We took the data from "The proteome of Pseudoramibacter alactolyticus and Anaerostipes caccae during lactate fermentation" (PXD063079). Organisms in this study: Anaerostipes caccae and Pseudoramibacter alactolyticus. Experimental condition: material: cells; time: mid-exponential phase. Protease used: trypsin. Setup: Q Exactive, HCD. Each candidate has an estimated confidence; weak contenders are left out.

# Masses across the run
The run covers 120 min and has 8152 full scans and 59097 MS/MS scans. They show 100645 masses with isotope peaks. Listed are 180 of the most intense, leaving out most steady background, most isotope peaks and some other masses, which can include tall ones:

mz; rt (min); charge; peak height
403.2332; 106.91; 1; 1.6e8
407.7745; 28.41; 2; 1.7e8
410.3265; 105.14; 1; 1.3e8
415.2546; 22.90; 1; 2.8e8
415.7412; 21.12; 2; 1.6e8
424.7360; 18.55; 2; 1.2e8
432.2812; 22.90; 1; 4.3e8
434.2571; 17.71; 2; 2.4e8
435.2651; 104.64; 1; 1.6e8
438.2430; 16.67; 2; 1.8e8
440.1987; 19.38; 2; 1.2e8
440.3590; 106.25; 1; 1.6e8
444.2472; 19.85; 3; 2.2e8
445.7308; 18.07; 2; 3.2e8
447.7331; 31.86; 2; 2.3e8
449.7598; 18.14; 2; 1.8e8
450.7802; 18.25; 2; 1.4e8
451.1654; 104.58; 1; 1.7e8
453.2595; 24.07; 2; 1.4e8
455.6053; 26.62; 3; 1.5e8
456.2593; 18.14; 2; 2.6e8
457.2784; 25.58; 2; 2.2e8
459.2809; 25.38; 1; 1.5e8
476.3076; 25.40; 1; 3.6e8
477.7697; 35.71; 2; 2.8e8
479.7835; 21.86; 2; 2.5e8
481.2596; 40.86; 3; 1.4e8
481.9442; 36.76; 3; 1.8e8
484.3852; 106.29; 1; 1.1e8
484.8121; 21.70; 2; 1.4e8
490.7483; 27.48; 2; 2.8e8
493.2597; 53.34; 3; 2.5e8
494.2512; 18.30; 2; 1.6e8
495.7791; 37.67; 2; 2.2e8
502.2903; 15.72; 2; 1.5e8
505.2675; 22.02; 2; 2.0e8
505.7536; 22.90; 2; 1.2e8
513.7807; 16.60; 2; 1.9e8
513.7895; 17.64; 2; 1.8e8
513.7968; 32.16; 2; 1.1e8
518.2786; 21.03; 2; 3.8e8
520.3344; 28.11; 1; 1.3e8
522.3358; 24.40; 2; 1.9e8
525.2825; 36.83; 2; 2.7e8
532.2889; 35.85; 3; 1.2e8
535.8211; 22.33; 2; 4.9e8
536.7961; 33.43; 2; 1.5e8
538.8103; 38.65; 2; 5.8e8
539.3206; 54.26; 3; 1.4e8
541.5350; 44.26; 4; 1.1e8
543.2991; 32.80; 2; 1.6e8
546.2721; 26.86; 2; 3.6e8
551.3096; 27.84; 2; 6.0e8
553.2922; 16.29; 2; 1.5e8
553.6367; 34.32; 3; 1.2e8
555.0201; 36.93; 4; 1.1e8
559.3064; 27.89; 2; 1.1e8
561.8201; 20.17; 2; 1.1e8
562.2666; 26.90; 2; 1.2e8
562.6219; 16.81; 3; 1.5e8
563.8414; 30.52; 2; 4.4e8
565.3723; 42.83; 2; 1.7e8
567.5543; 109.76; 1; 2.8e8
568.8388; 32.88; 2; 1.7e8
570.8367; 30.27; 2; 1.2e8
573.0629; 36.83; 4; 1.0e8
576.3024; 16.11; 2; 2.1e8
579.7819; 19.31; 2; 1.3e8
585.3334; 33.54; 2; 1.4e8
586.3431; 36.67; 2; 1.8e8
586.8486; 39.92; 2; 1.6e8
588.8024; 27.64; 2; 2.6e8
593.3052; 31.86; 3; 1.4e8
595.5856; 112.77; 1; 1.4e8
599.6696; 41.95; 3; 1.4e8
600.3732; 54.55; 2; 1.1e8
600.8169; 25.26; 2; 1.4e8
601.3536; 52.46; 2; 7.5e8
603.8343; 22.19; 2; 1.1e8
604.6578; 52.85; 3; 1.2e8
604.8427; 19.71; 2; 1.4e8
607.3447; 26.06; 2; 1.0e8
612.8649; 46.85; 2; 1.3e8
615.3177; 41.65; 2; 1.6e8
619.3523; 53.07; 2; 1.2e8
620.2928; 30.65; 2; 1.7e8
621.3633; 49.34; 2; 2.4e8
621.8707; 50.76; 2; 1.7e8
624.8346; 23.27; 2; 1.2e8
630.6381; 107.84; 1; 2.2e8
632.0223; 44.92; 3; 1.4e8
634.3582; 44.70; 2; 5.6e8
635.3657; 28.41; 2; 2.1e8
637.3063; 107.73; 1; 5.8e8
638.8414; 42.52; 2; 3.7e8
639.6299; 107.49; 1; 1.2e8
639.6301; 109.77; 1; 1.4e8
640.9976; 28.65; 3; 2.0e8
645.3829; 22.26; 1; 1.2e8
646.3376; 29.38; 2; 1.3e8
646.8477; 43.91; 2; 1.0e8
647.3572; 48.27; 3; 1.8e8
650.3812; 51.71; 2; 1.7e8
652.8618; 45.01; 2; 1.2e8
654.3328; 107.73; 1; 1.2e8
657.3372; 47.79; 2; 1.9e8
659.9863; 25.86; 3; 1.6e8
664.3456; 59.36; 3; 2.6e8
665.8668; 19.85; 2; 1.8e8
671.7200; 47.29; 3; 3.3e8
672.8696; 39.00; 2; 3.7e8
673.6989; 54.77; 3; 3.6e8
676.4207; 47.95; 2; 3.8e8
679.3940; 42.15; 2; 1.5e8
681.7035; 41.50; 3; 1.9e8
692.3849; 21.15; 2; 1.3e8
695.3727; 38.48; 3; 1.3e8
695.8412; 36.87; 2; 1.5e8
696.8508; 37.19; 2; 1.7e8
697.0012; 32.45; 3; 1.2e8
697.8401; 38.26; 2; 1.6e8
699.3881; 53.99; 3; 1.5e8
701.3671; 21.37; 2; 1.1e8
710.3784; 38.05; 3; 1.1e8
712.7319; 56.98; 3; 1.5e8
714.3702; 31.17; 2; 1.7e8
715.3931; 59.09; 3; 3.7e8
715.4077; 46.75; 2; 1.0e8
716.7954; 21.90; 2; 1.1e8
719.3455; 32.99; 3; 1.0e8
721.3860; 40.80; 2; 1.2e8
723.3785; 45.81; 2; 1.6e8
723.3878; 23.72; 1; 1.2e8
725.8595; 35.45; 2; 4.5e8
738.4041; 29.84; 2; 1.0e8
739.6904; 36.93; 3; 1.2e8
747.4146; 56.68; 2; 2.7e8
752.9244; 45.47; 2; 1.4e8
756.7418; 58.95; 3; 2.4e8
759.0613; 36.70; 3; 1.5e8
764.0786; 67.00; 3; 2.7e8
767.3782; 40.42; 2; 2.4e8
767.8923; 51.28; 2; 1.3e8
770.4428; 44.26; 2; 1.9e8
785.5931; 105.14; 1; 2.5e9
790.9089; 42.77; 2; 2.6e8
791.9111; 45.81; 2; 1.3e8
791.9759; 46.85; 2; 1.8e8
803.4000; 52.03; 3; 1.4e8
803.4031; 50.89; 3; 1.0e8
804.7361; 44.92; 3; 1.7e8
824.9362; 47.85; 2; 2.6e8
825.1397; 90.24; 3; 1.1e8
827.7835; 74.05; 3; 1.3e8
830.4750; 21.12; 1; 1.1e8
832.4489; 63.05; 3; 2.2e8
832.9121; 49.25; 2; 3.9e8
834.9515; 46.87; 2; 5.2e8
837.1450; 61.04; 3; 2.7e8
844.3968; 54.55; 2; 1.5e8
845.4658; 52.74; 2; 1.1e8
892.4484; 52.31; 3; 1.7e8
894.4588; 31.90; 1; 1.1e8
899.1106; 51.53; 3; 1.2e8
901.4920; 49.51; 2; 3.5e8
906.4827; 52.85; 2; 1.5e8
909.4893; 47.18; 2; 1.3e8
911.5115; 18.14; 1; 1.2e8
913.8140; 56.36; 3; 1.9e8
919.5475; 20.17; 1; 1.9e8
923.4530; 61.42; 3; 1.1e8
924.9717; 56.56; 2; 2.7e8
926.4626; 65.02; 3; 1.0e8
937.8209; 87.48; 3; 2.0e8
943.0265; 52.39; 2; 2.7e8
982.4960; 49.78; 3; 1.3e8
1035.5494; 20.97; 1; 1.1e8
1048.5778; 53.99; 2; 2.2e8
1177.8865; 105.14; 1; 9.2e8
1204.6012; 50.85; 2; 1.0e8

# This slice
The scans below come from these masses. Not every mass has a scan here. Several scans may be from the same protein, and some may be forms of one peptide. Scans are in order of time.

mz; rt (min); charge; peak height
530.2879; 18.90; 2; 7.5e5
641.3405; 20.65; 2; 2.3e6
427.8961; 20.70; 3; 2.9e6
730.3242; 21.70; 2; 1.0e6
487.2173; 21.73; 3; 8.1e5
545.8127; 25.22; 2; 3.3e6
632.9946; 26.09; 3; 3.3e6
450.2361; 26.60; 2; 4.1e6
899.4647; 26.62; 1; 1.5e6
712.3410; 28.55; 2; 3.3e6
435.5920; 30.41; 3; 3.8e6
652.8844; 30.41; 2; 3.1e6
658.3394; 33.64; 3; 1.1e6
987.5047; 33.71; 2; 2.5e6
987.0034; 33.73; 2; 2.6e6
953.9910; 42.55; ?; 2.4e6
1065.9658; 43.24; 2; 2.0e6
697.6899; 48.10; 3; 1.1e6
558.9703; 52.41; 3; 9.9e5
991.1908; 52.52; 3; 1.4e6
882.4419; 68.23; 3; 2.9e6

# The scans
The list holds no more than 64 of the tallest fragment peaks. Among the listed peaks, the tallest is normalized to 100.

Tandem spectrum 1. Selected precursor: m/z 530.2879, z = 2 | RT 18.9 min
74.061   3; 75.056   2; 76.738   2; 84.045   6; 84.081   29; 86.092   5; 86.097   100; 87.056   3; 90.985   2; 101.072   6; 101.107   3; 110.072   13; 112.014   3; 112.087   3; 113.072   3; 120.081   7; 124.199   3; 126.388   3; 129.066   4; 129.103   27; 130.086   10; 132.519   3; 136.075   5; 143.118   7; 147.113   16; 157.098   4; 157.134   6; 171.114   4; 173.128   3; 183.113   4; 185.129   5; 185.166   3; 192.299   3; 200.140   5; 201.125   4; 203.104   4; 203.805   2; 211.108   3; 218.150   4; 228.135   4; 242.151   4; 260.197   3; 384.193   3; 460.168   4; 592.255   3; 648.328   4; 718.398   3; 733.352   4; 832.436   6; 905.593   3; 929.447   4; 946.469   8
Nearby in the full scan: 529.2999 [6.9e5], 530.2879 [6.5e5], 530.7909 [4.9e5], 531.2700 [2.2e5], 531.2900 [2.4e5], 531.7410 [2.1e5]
Annotation: 147.113 y_1+, 260.197 y_2+, 718.398 y_6+, 832.436 y_7+, 946.469 y_8+, 228.135 b_2+, 129.103 y_1-H2O+, 130.086 y_1-NH3+, 929.447 y_8-NH3+, 211.108 b_2-NH3+, 200.140 a_2+, 460.168 int(NTDE), 74.061 immonium T, 84.045 immonium E-H2O, 84.081 immonium K-NH3, 86.097 immonium L/I, 87.056 immonium N, 101.107 immonium K
Best match: INNTDEIIK
Confidence: high
From: Amidophosphoribosyltransferase (ANACAC_02237, B0MFY7, Anaerostipes caccae)

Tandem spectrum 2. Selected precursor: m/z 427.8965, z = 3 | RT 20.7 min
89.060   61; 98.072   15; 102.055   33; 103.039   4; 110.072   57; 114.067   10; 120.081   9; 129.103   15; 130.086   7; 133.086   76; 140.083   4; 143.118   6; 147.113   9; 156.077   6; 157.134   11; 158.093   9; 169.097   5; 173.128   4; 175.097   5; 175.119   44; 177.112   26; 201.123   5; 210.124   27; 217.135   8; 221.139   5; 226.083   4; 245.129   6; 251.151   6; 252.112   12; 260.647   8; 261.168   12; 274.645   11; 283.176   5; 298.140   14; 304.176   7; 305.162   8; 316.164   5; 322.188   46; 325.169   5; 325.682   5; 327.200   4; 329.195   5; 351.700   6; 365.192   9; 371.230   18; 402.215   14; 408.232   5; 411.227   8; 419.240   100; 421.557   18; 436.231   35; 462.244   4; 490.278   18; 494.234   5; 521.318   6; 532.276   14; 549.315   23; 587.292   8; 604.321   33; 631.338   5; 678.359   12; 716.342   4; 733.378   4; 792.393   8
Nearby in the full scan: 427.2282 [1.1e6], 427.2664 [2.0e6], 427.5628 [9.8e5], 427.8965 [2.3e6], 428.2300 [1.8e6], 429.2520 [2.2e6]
Annotation: 175.119 y_1+, 419.240 y_3+, 210.124 y_3++, 490.278 y_4+, 604.321 y_5+, 322.188 b_3+, 436.231 b_4+, 549.315 b_5+, 678.359 b_6+, 792.393 b_7+, 158.093 y_1-NH3+, 305.162 y_2-NH3+, 402.215 y_3-NH3+, 587.292 y_5-NH3+, 716.342 y_6-NH3+, 304.176 b_3-H2O+, 157.134 a_2+, 521.318 a_5+, 169.097 int(AP), 217.135 int(PF-CO), 245.129 int(PF), 251.151 int(IH), 252.112 int(HN), 316.164 int(APF), 365.192 int(IHN), 494.234 int(HNIE), 102.055 immonium E, 110.072 immonium H, 120.081 immonium F
Best match: AIHNIENAPFR
Confidence: high
From: Amidophosphoribosyltransferase (ANACAC_02237, B0MFY7, Anaerostipes caccae)

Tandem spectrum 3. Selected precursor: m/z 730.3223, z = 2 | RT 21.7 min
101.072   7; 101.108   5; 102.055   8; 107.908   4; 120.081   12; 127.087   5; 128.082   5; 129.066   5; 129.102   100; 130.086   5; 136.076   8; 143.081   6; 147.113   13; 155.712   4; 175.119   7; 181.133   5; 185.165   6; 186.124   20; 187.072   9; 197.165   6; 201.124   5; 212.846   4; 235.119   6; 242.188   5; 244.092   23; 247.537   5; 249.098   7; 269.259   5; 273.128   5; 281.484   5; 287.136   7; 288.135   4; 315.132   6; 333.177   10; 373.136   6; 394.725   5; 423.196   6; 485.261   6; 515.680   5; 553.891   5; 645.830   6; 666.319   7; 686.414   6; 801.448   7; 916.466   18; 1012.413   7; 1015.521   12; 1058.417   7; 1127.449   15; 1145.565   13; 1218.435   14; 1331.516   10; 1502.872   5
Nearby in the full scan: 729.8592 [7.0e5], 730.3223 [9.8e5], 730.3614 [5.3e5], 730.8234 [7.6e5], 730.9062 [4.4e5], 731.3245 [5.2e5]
Annotation: 333.177 y_3+, 1058.417 y_8+, 1218.435 y_9+, 1331.516 y_10+, 242.188 b_2+, 666.319 b_5+, 1012.413 b_7+, 1127.449 b_8+, 485.261 b_4-H2O+, 101.108 a_1+, 136.076 immonium Y
Best match: KLC[Carbamidomethyl]TYC[Carbamidomethyl]WDGKE
Confidence: high
From: Amidophosphoribosyltransferase (ANACAC_02237, B0MFY7, Anaerostipes caccae)

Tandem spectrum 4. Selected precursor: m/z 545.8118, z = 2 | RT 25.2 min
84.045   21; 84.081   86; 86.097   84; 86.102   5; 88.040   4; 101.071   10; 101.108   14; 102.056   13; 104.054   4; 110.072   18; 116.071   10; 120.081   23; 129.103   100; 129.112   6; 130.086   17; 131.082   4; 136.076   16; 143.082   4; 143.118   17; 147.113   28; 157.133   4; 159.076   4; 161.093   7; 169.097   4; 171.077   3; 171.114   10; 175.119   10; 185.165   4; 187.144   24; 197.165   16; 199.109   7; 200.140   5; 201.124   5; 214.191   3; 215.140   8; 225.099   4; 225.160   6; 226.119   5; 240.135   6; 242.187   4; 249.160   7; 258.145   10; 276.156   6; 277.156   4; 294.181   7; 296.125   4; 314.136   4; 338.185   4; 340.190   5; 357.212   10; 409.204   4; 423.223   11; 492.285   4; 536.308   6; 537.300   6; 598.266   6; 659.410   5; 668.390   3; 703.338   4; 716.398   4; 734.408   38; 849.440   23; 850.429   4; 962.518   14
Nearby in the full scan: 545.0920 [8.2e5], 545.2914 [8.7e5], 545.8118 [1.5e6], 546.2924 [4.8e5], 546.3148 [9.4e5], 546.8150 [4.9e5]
Annotation: 147.113 y_1+, 276.156 y_2+, 423.223 y_3+, 536.308 y_4+, 734.408 y_6+, 849.440 y_7+, 962.518 y_8+, 242.187 b_2+, 357.212 b_3+, 129.103 y_1-H2O+, 130.086 y_1-NH3+, 258.145 y_2-H2O+, 716.398 y_6-H2O+, 225.160 b_2-NH3+, 340.190 b_3-NH3+, 101.108 a_1+, 214.191 a_2+, 537.300 parent-NH3++, 296.125 int(DPT-H2O), 314.136 int(DPT), 84.045 immonium E-H2O, 84.081 immonium K-NH3, 86.097 immonium L/I, 88.040 immonium D, 102.056 immonium E, 120.081 immonium F
Best match: KIDPTLFEK
Confidence: high
From: Citrate synthase (ANACAC_00131, B0M9K8, Anaerostipes caccae)

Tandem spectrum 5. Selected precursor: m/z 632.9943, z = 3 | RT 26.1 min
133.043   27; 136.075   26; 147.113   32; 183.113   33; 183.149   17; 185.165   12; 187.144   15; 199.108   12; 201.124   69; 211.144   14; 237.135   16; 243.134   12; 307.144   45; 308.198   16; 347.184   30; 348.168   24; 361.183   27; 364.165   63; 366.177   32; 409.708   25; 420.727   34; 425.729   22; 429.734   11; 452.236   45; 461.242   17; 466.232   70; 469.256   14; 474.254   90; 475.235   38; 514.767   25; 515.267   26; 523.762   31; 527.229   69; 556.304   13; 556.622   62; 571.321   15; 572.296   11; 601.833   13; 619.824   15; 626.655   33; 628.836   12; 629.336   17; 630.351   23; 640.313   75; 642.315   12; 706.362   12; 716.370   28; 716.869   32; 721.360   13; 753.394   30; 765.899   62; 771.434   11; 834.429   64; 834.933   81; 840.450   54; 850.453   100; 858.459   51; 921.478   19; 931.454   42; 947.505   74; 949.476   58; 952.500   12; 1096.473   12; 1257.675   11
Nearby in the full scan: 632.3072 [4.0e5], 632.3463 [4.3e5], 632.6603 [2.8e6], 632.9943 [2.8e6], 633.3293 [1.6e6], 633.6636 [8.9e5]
Annotation: 147.113 y_1+, 307.144 y_2+, 364.165 y_3+, 527.229 y_4+, 640.313 y_5+, 753.394 y_6+, 850.453 y_7+, 425.729 y_7++, 947.505 y_8+, 474.254 y_8++, 716.370 y_12++, 765.899 y_13++, 834.429 y_14++, 556.622 y_14+++, 366.177 b_3+, 949.476 b_8+, 475.235 b_8++, 523.762 b_9++, 572.296 b_10++, 628.836 b_11++, 348.168 b_3-H2O+, 771.434 b_7-H2O+, 931.454 b_8-H2O+, 466.232 b_8-H2O++, 514.767 b_9-H2O++, 619.824 b_11-H2O++, 201.124 a_2+, 921.478 a_8+, 626.655 parent-H2O+++, 183.149 int(PI-CO), 211.144 int(PI), 237.135 int(VH), 308.198 int(PPI), 133.043 immonium C(cam), 136.075 immonium Y, 515.267 b_9-H2O++ isotope, 629.336 b_11++ isotope, 716.869 y_12++ isotope, 834.933 y_14++ isotope
Best match: EVHVRPAC[Carbamidomethyl]PPILYGC[Carbamidomethyl]K via the M+1 peak
Confidence: high
From: Amidophosphoribosyltransferase (ANACAC_02237, B0MFY7, Anaerostipes caccae)

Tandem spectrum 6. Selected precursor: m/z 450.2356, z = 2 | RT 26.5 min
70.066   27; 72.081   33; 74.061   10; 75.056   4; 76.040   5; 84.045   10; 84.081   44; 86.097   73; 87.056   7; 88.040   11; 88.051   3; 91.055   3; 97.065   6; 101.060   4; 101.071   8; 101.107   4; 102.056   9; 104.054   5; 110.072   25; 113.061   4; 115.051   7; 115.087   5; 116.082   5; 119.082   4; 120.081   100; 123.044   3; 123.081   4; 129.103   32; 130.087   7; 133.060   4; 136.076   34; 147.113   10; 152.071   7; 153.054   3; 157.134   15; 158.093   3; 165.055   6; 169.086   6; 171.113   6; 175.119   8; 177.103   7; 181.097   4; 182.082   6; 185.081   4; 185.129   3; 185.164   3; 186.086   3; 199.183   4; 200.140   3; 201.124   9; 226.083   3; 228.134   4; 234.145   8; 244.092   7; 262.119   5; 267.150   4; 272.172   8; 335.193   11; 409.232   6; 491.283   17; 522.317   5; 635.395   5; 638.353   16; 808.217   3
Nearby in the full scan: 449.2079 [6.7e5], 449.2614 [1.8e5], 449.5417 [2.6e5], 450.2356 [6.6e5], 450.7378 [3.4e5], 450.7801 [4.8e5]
Annotation: 147.113 y_1+, 234.145 y_2+, 335.193 y_3+, 491.283 y_5+, 638.353 y_6+, 115.051 b_2+, 262.119 b_3+, 129.103 y_1-H2O+, 130.087 y_1-NH3+, 87.056 a_2+, 72.081 immonium V, 74.061 immonium T, 84.081 immonium K-NH3, 101.107 immonium K, 120.081 immonium F
Best match: GGFFGVTSK
Confidence: high
From: Amidophosphoribosyltransferase (ANACAC_02237, B0MFY7, Anaerostipes caccae)

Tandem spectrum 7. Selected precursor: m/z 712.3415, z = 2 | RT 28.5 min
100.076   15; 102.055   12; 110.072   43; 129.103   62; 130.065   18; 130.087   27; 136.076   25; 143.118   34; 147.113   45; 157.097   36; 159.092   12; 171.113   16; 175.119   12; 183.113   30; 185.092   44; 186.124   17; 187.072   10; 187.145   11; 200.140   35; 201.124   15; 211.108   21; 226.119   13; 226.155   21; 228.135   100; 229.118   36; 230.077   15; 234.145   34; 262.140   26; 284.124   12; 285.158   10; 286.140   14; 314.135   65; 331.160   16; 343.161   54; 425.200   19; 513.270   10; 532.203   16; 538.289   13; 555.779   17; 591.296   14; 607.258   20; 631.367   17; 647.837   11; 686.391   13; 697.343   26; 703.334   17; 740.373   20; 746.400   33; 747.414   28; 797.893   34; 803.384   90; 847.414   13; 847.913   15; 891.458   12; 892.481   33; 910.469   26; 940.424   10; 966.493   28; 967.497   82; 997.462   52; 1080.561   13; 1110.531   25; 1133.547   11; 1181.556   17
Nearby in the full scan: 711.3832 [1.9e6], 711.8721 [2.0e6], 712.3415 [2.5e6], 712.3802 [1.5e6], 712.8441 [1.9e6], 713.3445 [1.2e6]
Annotation: none made
Best match: none found

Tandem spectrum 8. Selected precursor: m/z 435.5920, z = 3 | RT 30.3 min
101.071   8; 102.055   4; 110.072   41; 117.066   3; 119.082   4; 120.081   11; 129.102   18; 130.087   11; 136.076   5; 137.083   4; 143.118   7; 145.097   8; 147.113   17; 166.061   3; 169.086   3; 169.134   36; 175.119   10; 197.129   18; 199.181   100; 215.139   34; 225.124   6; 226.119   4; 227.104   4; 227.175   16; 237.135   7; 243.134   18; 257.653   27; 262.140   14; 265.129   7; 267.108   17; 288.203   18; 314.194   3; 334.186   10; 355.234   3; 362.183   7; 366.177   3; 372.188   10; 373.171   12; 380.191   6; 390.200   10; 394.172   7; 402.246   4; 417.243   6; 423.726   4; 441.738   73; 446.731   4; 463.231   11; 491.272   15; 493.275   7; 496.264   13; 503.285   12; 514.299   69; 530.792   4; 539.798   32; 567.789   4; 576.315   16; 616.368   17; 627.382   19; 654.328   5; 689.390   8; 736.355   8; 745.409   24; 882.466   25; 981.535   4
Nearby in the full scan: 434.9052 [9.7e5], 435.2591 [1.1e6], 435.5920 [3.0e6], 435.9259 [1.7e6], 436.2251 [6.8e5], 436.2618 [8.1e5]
Annotation: 147.113 y_1+, 262.140 y_2+, 390.200 y_3+, 503.285 y_4+, 616.368 y_5+, 745.409 y_6+, 882.466 y_7+, 441.738 y_7++, 981.535 y_8+, 491.272 y_8++, 539.798 y_9++, 227.175 b_2+, 129.102 y_1-H2O+, 130.087 y_1-NH3+, 372.188 y_3-H2O+, 373.171 y_3-NH3+, 530.792 y_9-H2O++, 199.181 a_2+, 169.134 int(PV-CO), 197.129 int(PV), 215.139 int(EL-CO), 225.124 int(EL-H2O), 237.135 int(VH), 243.134 int(EL), 267.108 int(HE), 334.186 int(PVH), 355.234 int(LIQ), 362.183 int(HEL-H2O), 366.177 int(VHE), 380.191 int(HEL), 463.231 int(PVHE), 493.275 int(HELI), 576.315 int(PVHEL), 101.071 immonium Q, 102.055 immonium E, 110.072 immonium H
Best match: LIPVHELIQDK
Confidence: high
From: Amidophosphoribosyltransferase (ANACAC_02237, B0MFY7, Anaerostipes caccae)

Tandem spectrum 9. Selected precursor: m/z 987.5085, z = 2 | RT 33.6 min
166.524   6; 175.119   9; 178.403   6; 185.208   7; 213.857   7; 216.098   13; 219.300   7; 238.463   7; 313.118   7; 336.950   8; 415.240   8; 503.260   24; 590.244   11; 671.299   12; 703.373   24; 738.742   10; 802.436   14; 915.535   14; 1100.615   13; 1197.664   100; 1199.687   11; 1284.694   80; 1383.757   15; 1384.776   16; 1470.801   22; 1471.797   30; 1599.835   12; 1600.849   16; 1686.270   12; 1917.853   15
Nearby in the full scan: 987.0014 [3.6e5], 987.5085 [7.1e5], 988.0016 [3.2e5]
Annotation: 175.119 y_1+, 503.260 y_4+, 703.373 y_6+, 802.436 y_7+, 915.535 y_8+, 1100.615 y_10+, 1197.664 y_11+, 1284.694 y_12+, 1383.757 y_13+, 1470.801 y_14+, 1599.835 y_15+, 216.098 b_2+, 590.244 b_6+, 671.299 b_7-H2O+, 1471.797 y_14+ isotope, 1600.849 y_15+ isotope
Best match: NTGTESVSPGQIVTVNVDR via the M+1 peak
Confidence: high
From: 3-isopropylmalate dehydratase large subunit (leuC, B0MIU0, Anaerostipes caccae)

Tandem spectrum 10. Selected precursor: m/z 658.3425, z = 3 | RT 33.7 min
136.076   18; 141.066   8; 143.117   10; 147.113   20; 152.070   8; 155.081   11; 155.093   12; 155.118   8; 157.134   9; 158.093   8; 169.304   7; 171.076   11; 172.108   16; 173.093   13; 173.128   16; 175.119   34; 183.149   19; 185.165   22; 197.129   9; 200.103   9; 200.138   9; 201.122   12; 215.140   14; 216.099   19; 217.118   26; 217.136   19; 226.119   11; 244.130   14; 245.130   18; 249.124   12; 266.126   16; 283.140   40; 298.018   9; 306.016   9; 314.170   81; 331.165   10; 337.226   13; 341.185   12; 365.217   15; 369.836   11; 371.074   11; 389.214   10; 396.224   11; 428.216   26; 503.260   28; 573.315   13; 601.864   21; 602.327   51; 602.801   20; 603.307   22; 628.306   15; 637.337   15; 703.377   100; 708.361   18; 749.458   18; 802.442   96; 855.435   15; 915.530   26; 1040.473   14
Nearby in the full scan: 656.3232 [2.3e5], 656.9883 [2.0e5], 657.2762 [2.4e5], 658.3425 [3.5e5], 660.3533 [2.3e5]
Annotation: 175.119 y_1+, 389.214 y_3+, 503.260 y_4+, 602.327 y_5+, 703.377 y_6+, 802.442 y_7+, 915.530 y_8+, 216.099 b_2+, 158.093 y_1-NH3+, 1040.473 b_11-H2O+, 283.140 int(PGQ), 341.185 int(VSPG), 396.224 int(PGQI), 428.216 int(VNVD)
Best match: NTGTESVSPGQIVTVNVDR
Confidence: fairly high
From: 3-isopropylmalate dehydratase large subunit (leuC, B0MIU0, Anaerostipes caccae)

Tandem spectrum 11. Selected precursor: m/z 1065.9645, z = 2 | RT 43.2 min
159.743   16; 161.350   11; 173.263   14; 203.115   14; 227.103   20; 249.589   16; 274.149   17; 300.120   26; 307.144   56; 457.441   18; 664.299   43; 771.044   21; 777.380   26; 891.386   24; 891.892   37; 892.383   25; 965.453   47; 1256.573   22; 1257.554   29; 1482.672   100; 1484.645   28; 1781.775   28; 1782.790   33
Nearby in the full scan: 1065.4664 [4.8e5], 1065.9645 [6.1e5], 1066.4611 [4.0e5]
Annotation: 307.144 y_2+, 664.299 y_5+, 777.380 y_6+, 965.453 y_8+, 1256.573 y_10+, 1482.672 y_12+, 1781.775 y_15+, 891.386 y_15++, 227.103 int(PE), 300.120 int(PDS), 891.892 y_15++ isotope, 1782.790 y_15+ isotope
Best match: FSNPDSPEYQGMIDEIC[Carbamidomethyl]K via the M+1 peak
Confidence: fairly high
From: Amidophosphoribosyltransferase (ANACAC_02237, B0MFY7, Anaerostipes caccae)

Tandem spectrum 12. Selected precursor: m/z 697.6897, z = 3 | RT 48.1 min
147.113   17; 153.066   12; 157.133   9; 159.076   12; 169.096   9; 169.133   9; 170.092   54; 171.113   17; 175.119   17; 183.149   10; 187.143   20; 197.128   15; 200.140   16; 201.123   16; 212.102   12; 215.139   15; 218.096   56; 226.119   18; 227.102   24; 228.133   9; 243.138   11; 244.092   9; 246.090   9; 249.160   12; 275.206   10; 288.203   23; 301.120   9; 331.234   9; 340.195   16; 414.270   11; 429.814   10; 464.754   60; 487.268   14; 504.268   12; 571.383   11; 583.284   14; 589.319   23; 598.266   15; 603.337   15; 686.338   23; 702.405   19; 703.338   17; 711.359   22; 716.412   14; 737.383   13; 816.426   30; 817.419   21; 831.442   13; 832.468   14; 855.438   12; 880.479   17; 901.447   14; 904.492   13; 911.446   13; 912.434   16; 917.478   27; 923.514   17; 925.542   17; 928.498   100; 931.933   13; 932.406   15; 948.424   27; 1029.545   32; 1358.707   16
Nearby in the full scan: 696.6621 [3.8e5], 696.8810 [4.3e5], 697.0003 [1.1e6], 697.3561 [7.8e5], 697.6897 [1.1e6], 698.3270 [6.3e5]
Annotation: 147.113 y_1+, 331.234 y_3+, 589.319 y_5+, 702.405 y_6+, 831.442 y_7+, 928.498 y_8+, 464.754 y_8++, 1029.545 y_9+, 1358.707 y_12+, 246.090 b_2+, 948.424 b_8+, 200.140 y_2-H2O+, 201.123 y_2-NH3+, 218.096 a_2+, 340.195 int(PNK), 487.268 int(PNKF), 703.338 int(PNKFSE), 711.359 int(PEIEEL)
Best match: NMPNKFSEITPEIEELAK via the M+1 peak
Confidence: high
From: Citrate synthase (ANACAC_00131, B0M9K8, Anaerostipes caccae)

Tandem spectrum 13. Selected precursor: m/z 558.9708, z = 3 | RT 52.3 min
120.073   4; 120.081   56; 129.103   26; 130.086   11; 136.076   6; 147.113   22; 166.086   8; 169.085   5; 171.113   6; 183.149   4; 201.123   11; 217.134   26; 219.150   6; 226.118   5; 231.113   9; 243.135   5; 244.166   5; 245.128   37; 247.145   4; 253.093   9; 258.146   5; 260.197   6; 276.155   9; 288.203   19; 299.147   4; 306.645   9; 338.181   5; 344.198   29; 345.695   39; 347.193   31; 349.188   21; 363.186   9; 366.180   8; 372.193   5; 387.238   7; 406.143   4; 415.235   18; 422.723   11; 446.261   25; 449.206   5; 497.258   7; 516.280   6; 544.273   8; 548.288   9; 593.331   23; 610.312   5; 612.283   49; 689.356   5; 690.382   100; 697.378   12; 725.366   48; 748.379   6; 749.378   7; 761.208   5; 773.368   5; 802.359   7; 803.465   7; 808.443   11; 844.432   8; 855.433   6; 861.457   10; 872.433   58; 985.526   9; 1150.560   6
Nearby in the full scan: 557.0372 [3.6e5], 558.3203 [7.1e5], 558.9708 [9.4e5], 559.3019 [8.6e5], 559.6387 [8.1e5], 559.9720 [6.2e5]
Annotation: 147.113 y_1+, 276.155 y_2+, 347.193 y_3+, 446.261 y_4+, 593.331 y_5+, 690.382 y_6+, 345.695 y_6++, 803.465 y_7+, 497.258 b_4+, 612.283 b_5+, 306.645 b_5++, 725.366 b_6+, 363.186 b_6++, 872.433 b_7+, 985.526 b_8+, 129.103 y_1-H2O+, 130.086 y_1-NH3+, 258.146 y_2-H2O+, 171.113 int(VA), 217.134 int(PF-CO), 219.150 int(FV-CO), 245.128 int(PF), 247.145 int(FV), 253.093 int(HD), 344.198 int(PFV), 366.180 int(IHD), 415.235 int(PFVA), 544.273 int(PFVAE), 120.081 immonium F
Best match: VM[Oxidation]IHDIFIPFVAEK
Confidence: high
From: 3-isopropylmalate dehydratase large subunit (leuC, B0MIU0, Anaerostipes caccae)

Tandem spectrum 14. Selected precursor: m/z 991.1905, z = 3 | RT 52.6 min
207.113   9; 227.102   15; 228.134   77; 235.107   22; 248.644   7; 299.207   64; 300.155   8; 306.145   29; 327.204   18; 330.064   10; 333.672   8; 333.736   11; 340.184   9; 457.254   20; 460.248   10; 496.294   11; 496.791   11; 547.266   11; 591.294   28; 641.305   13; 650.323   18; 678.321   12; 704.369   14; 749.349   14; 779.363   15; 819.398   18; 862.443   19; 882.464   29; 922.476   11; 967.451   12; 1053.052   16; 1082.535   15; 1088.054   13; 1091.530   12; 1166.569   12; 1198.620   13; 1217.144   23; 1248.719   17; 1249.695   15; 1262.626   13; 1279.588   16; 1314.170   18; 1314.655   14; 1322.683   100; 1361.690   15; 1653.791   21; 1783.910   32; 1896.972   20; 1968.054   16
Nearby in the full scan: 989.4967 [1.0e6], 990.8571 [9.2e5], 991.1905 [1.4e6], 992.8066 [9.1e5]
Annotation: 496.294 y_8++, 1248.719 y_11+, 1088.054 y_20++, 1322.683 y_25++, 228.134 b_3+, 327.204 b_4+, 1314.170 y_25-NH3++, 299.207 a_4+
Best match: VAGVPDSGIAHAIGYANESGIPFSRPFIK via the M+1 peak
Confidence: very low
Next best: VAGVPDSGIAHAIGYAN[Deamidated]ESGIPFSRPFIK (very low)
Deamidation and a 13C precursor both add about 1 Da.
From: Amidophosphoribosyltransferase (ANACAC_02237, B0MFY7, Anaerostipes caccae), if the peptide is right

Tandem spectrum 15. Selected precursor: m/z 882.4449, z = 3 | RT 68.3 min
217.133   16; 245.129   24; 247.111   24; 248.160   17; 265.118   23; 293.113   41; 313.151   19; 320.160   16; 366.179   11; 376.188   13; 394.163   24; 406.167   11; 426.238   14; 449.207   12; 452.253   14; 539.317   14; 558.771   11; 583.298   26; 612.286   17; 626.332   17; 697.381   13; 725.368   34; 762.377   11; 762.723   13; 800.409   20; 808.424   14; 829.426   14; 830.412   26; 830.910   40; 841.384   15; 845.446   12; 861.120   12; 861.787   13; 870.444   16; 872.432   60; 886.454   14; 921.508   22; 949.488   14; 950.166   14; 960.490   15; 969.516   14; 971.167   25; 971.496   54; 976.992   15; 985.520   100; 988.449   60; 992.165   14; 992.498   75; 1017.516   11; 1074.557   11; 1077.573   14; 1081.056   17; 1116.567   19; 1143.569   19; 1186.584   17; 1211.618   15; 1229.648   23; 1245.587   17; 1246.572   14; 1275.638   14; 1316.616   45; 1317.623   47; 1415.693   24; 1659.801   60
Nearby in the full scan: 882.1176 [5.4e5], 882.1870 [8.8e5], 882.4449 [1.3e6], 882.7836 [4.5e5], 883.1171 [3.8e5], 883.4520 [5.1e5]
Annotation: 248.160 y_2+, 452.253 y_4+, 583.298 y_5+, 841.384 y_7+, 988.449 y_8+, 558.771 y_9++, 1245.587 y_10+, 1316.616 y_11+, 1415.693 y_12+, 1659.801 y_14+, 830.412 y_14++, 960.490 y_16++, 1074.557 y_18++, 247.111 b_2+, 612.286 b_5+, 725.368 b_6+, 872.432 b_7+, 985.520 b_8+, 1229.648 b_10+, 1211.618 b_10-H2O+, 1116.567 b_19-H2O++, 217.133 int(PF-CO), 245.129 int(PF), 366.179 int(IHD), 376.188 int(DIF), 830.910 y_14++ isotope, 1317.623 y_11+ isotope
Best match: VM[Oxidation]IHDIFIPFVAEKFEEMGFTK via the M+1 peak
Confidence: high
From: 3-isopropylmalate dehydratase large subunit (leuC, B0MIU0, Anaerostipes caccae)

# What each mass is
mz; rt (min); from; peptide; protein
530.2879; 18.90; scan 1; INNTDEIIK; Amidophosphoribosyltransferase (B0MFY7)
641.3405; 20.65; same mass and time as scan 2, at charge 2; AIHNIENAPFR; Amidophosphoribosyltransferase (B0MFY7)
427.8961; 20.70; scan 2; AIHNIENAPFR; Amidophosphoribosyltransferase (B0MFY7)
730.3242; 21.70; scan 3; KLC[Carbamidomethyl]TYC[Carbamidomethyl]WDGKE; Amidophosphoribosyltransferase (B0MFY7)
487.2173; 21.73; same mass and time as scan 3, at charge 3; KLC[Carbamidomethyl]TYC[Carbamidomethyl]WDGKE; Amidophosphoribosyltransferase (B0MFY7)
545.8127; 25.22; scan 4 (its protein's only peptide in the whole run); KIDPTLFEK; Citrate synthase (B0M9K8) (rests on one peptide)
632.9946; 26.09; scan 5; EVHVRPAC[Carbamidomethyl]PPILYGC[Carbamidomethyl]K via the M+1 peak; Amidophosphoribosyltransferase (B0MFY7)
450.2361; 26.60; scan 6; GGFFGVTSK; Amidophosphoribosyltransferase (B0MFY7)
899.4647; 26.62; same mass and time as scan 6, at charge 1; GGFFGVTSK; Amidophosphoribosyltransferase (B0MFY7)
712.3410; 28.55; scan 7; no label; -
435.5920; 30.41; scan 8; LIPVHELIQDK; Amidophosphoribosyltransferase (B0MFY7)
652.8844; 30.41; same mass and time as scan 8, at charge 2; LIPVHELIQDK; Amidophosphoribosyltransferase (B0MFY7)
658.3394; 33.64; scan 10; NTGTESVSPGQIVTVNVDR; leuC
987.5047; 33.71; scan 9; NTGTESVSPGQIVTVNVDR via the M+1 peak; leuC
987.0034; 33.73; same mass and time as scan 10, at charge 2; NTGTESVSPGQIVTVNVDR; leuC
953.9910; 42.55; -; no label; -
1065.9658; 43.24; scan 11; FSNPDSPEYQGMIDEIC[Carbamidomethyl]K via the M+1 peak; Amidophosphoribosyltransferase (B0MFY7)
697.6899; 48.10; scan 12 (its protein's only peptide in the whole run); NMPNKFSEITPEIEELAK via the M+1 peak; Citrate synthase (B0M9K8) (rests on one peptide)
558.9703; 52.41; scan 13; VM[Oxidation]IHDIFIPFVAEK; leuC
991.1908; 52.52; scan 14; VAGVPDSGIAHAIGYANESGIPFSRPFIK via the M+1 peak (only a guess); Amidophosphoribosyltransferase (B0MFY7), if the peptide is right
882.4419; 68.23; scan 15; VM[Oxidation]IHDIFIPFVAEKFEEMGFTK via the M+1 peak; leuC

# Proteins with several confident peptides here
- Scans 1, 2, 3, 5, 6, 8 and 11: 7 peptides of Amidophosphoribosyltransferase (ANACAC_02237, B0MFY7, Anaerostipes caccae). These scans cover residues 2-10, 46-56, 100-108, 328-338, 367-382, 416-433 and 458-468 of its 468 residues. Scan 14 may belong here too.
- Scans 4 and 12: 2 peptides of Citrate synthase (ANACAC_00131, B0M9K8, Anaerostipes caccae). These scans cover residues 4-21 and 26-34 of its 455 residues.
- Scans 9, 10, 13 and 15: 3 peptides of 3-isopropylmalate dehydratase large subunit (leuC, B0MIU0, Anaerostipes caccae). These scans cover residues 13-53 of its 414 residues.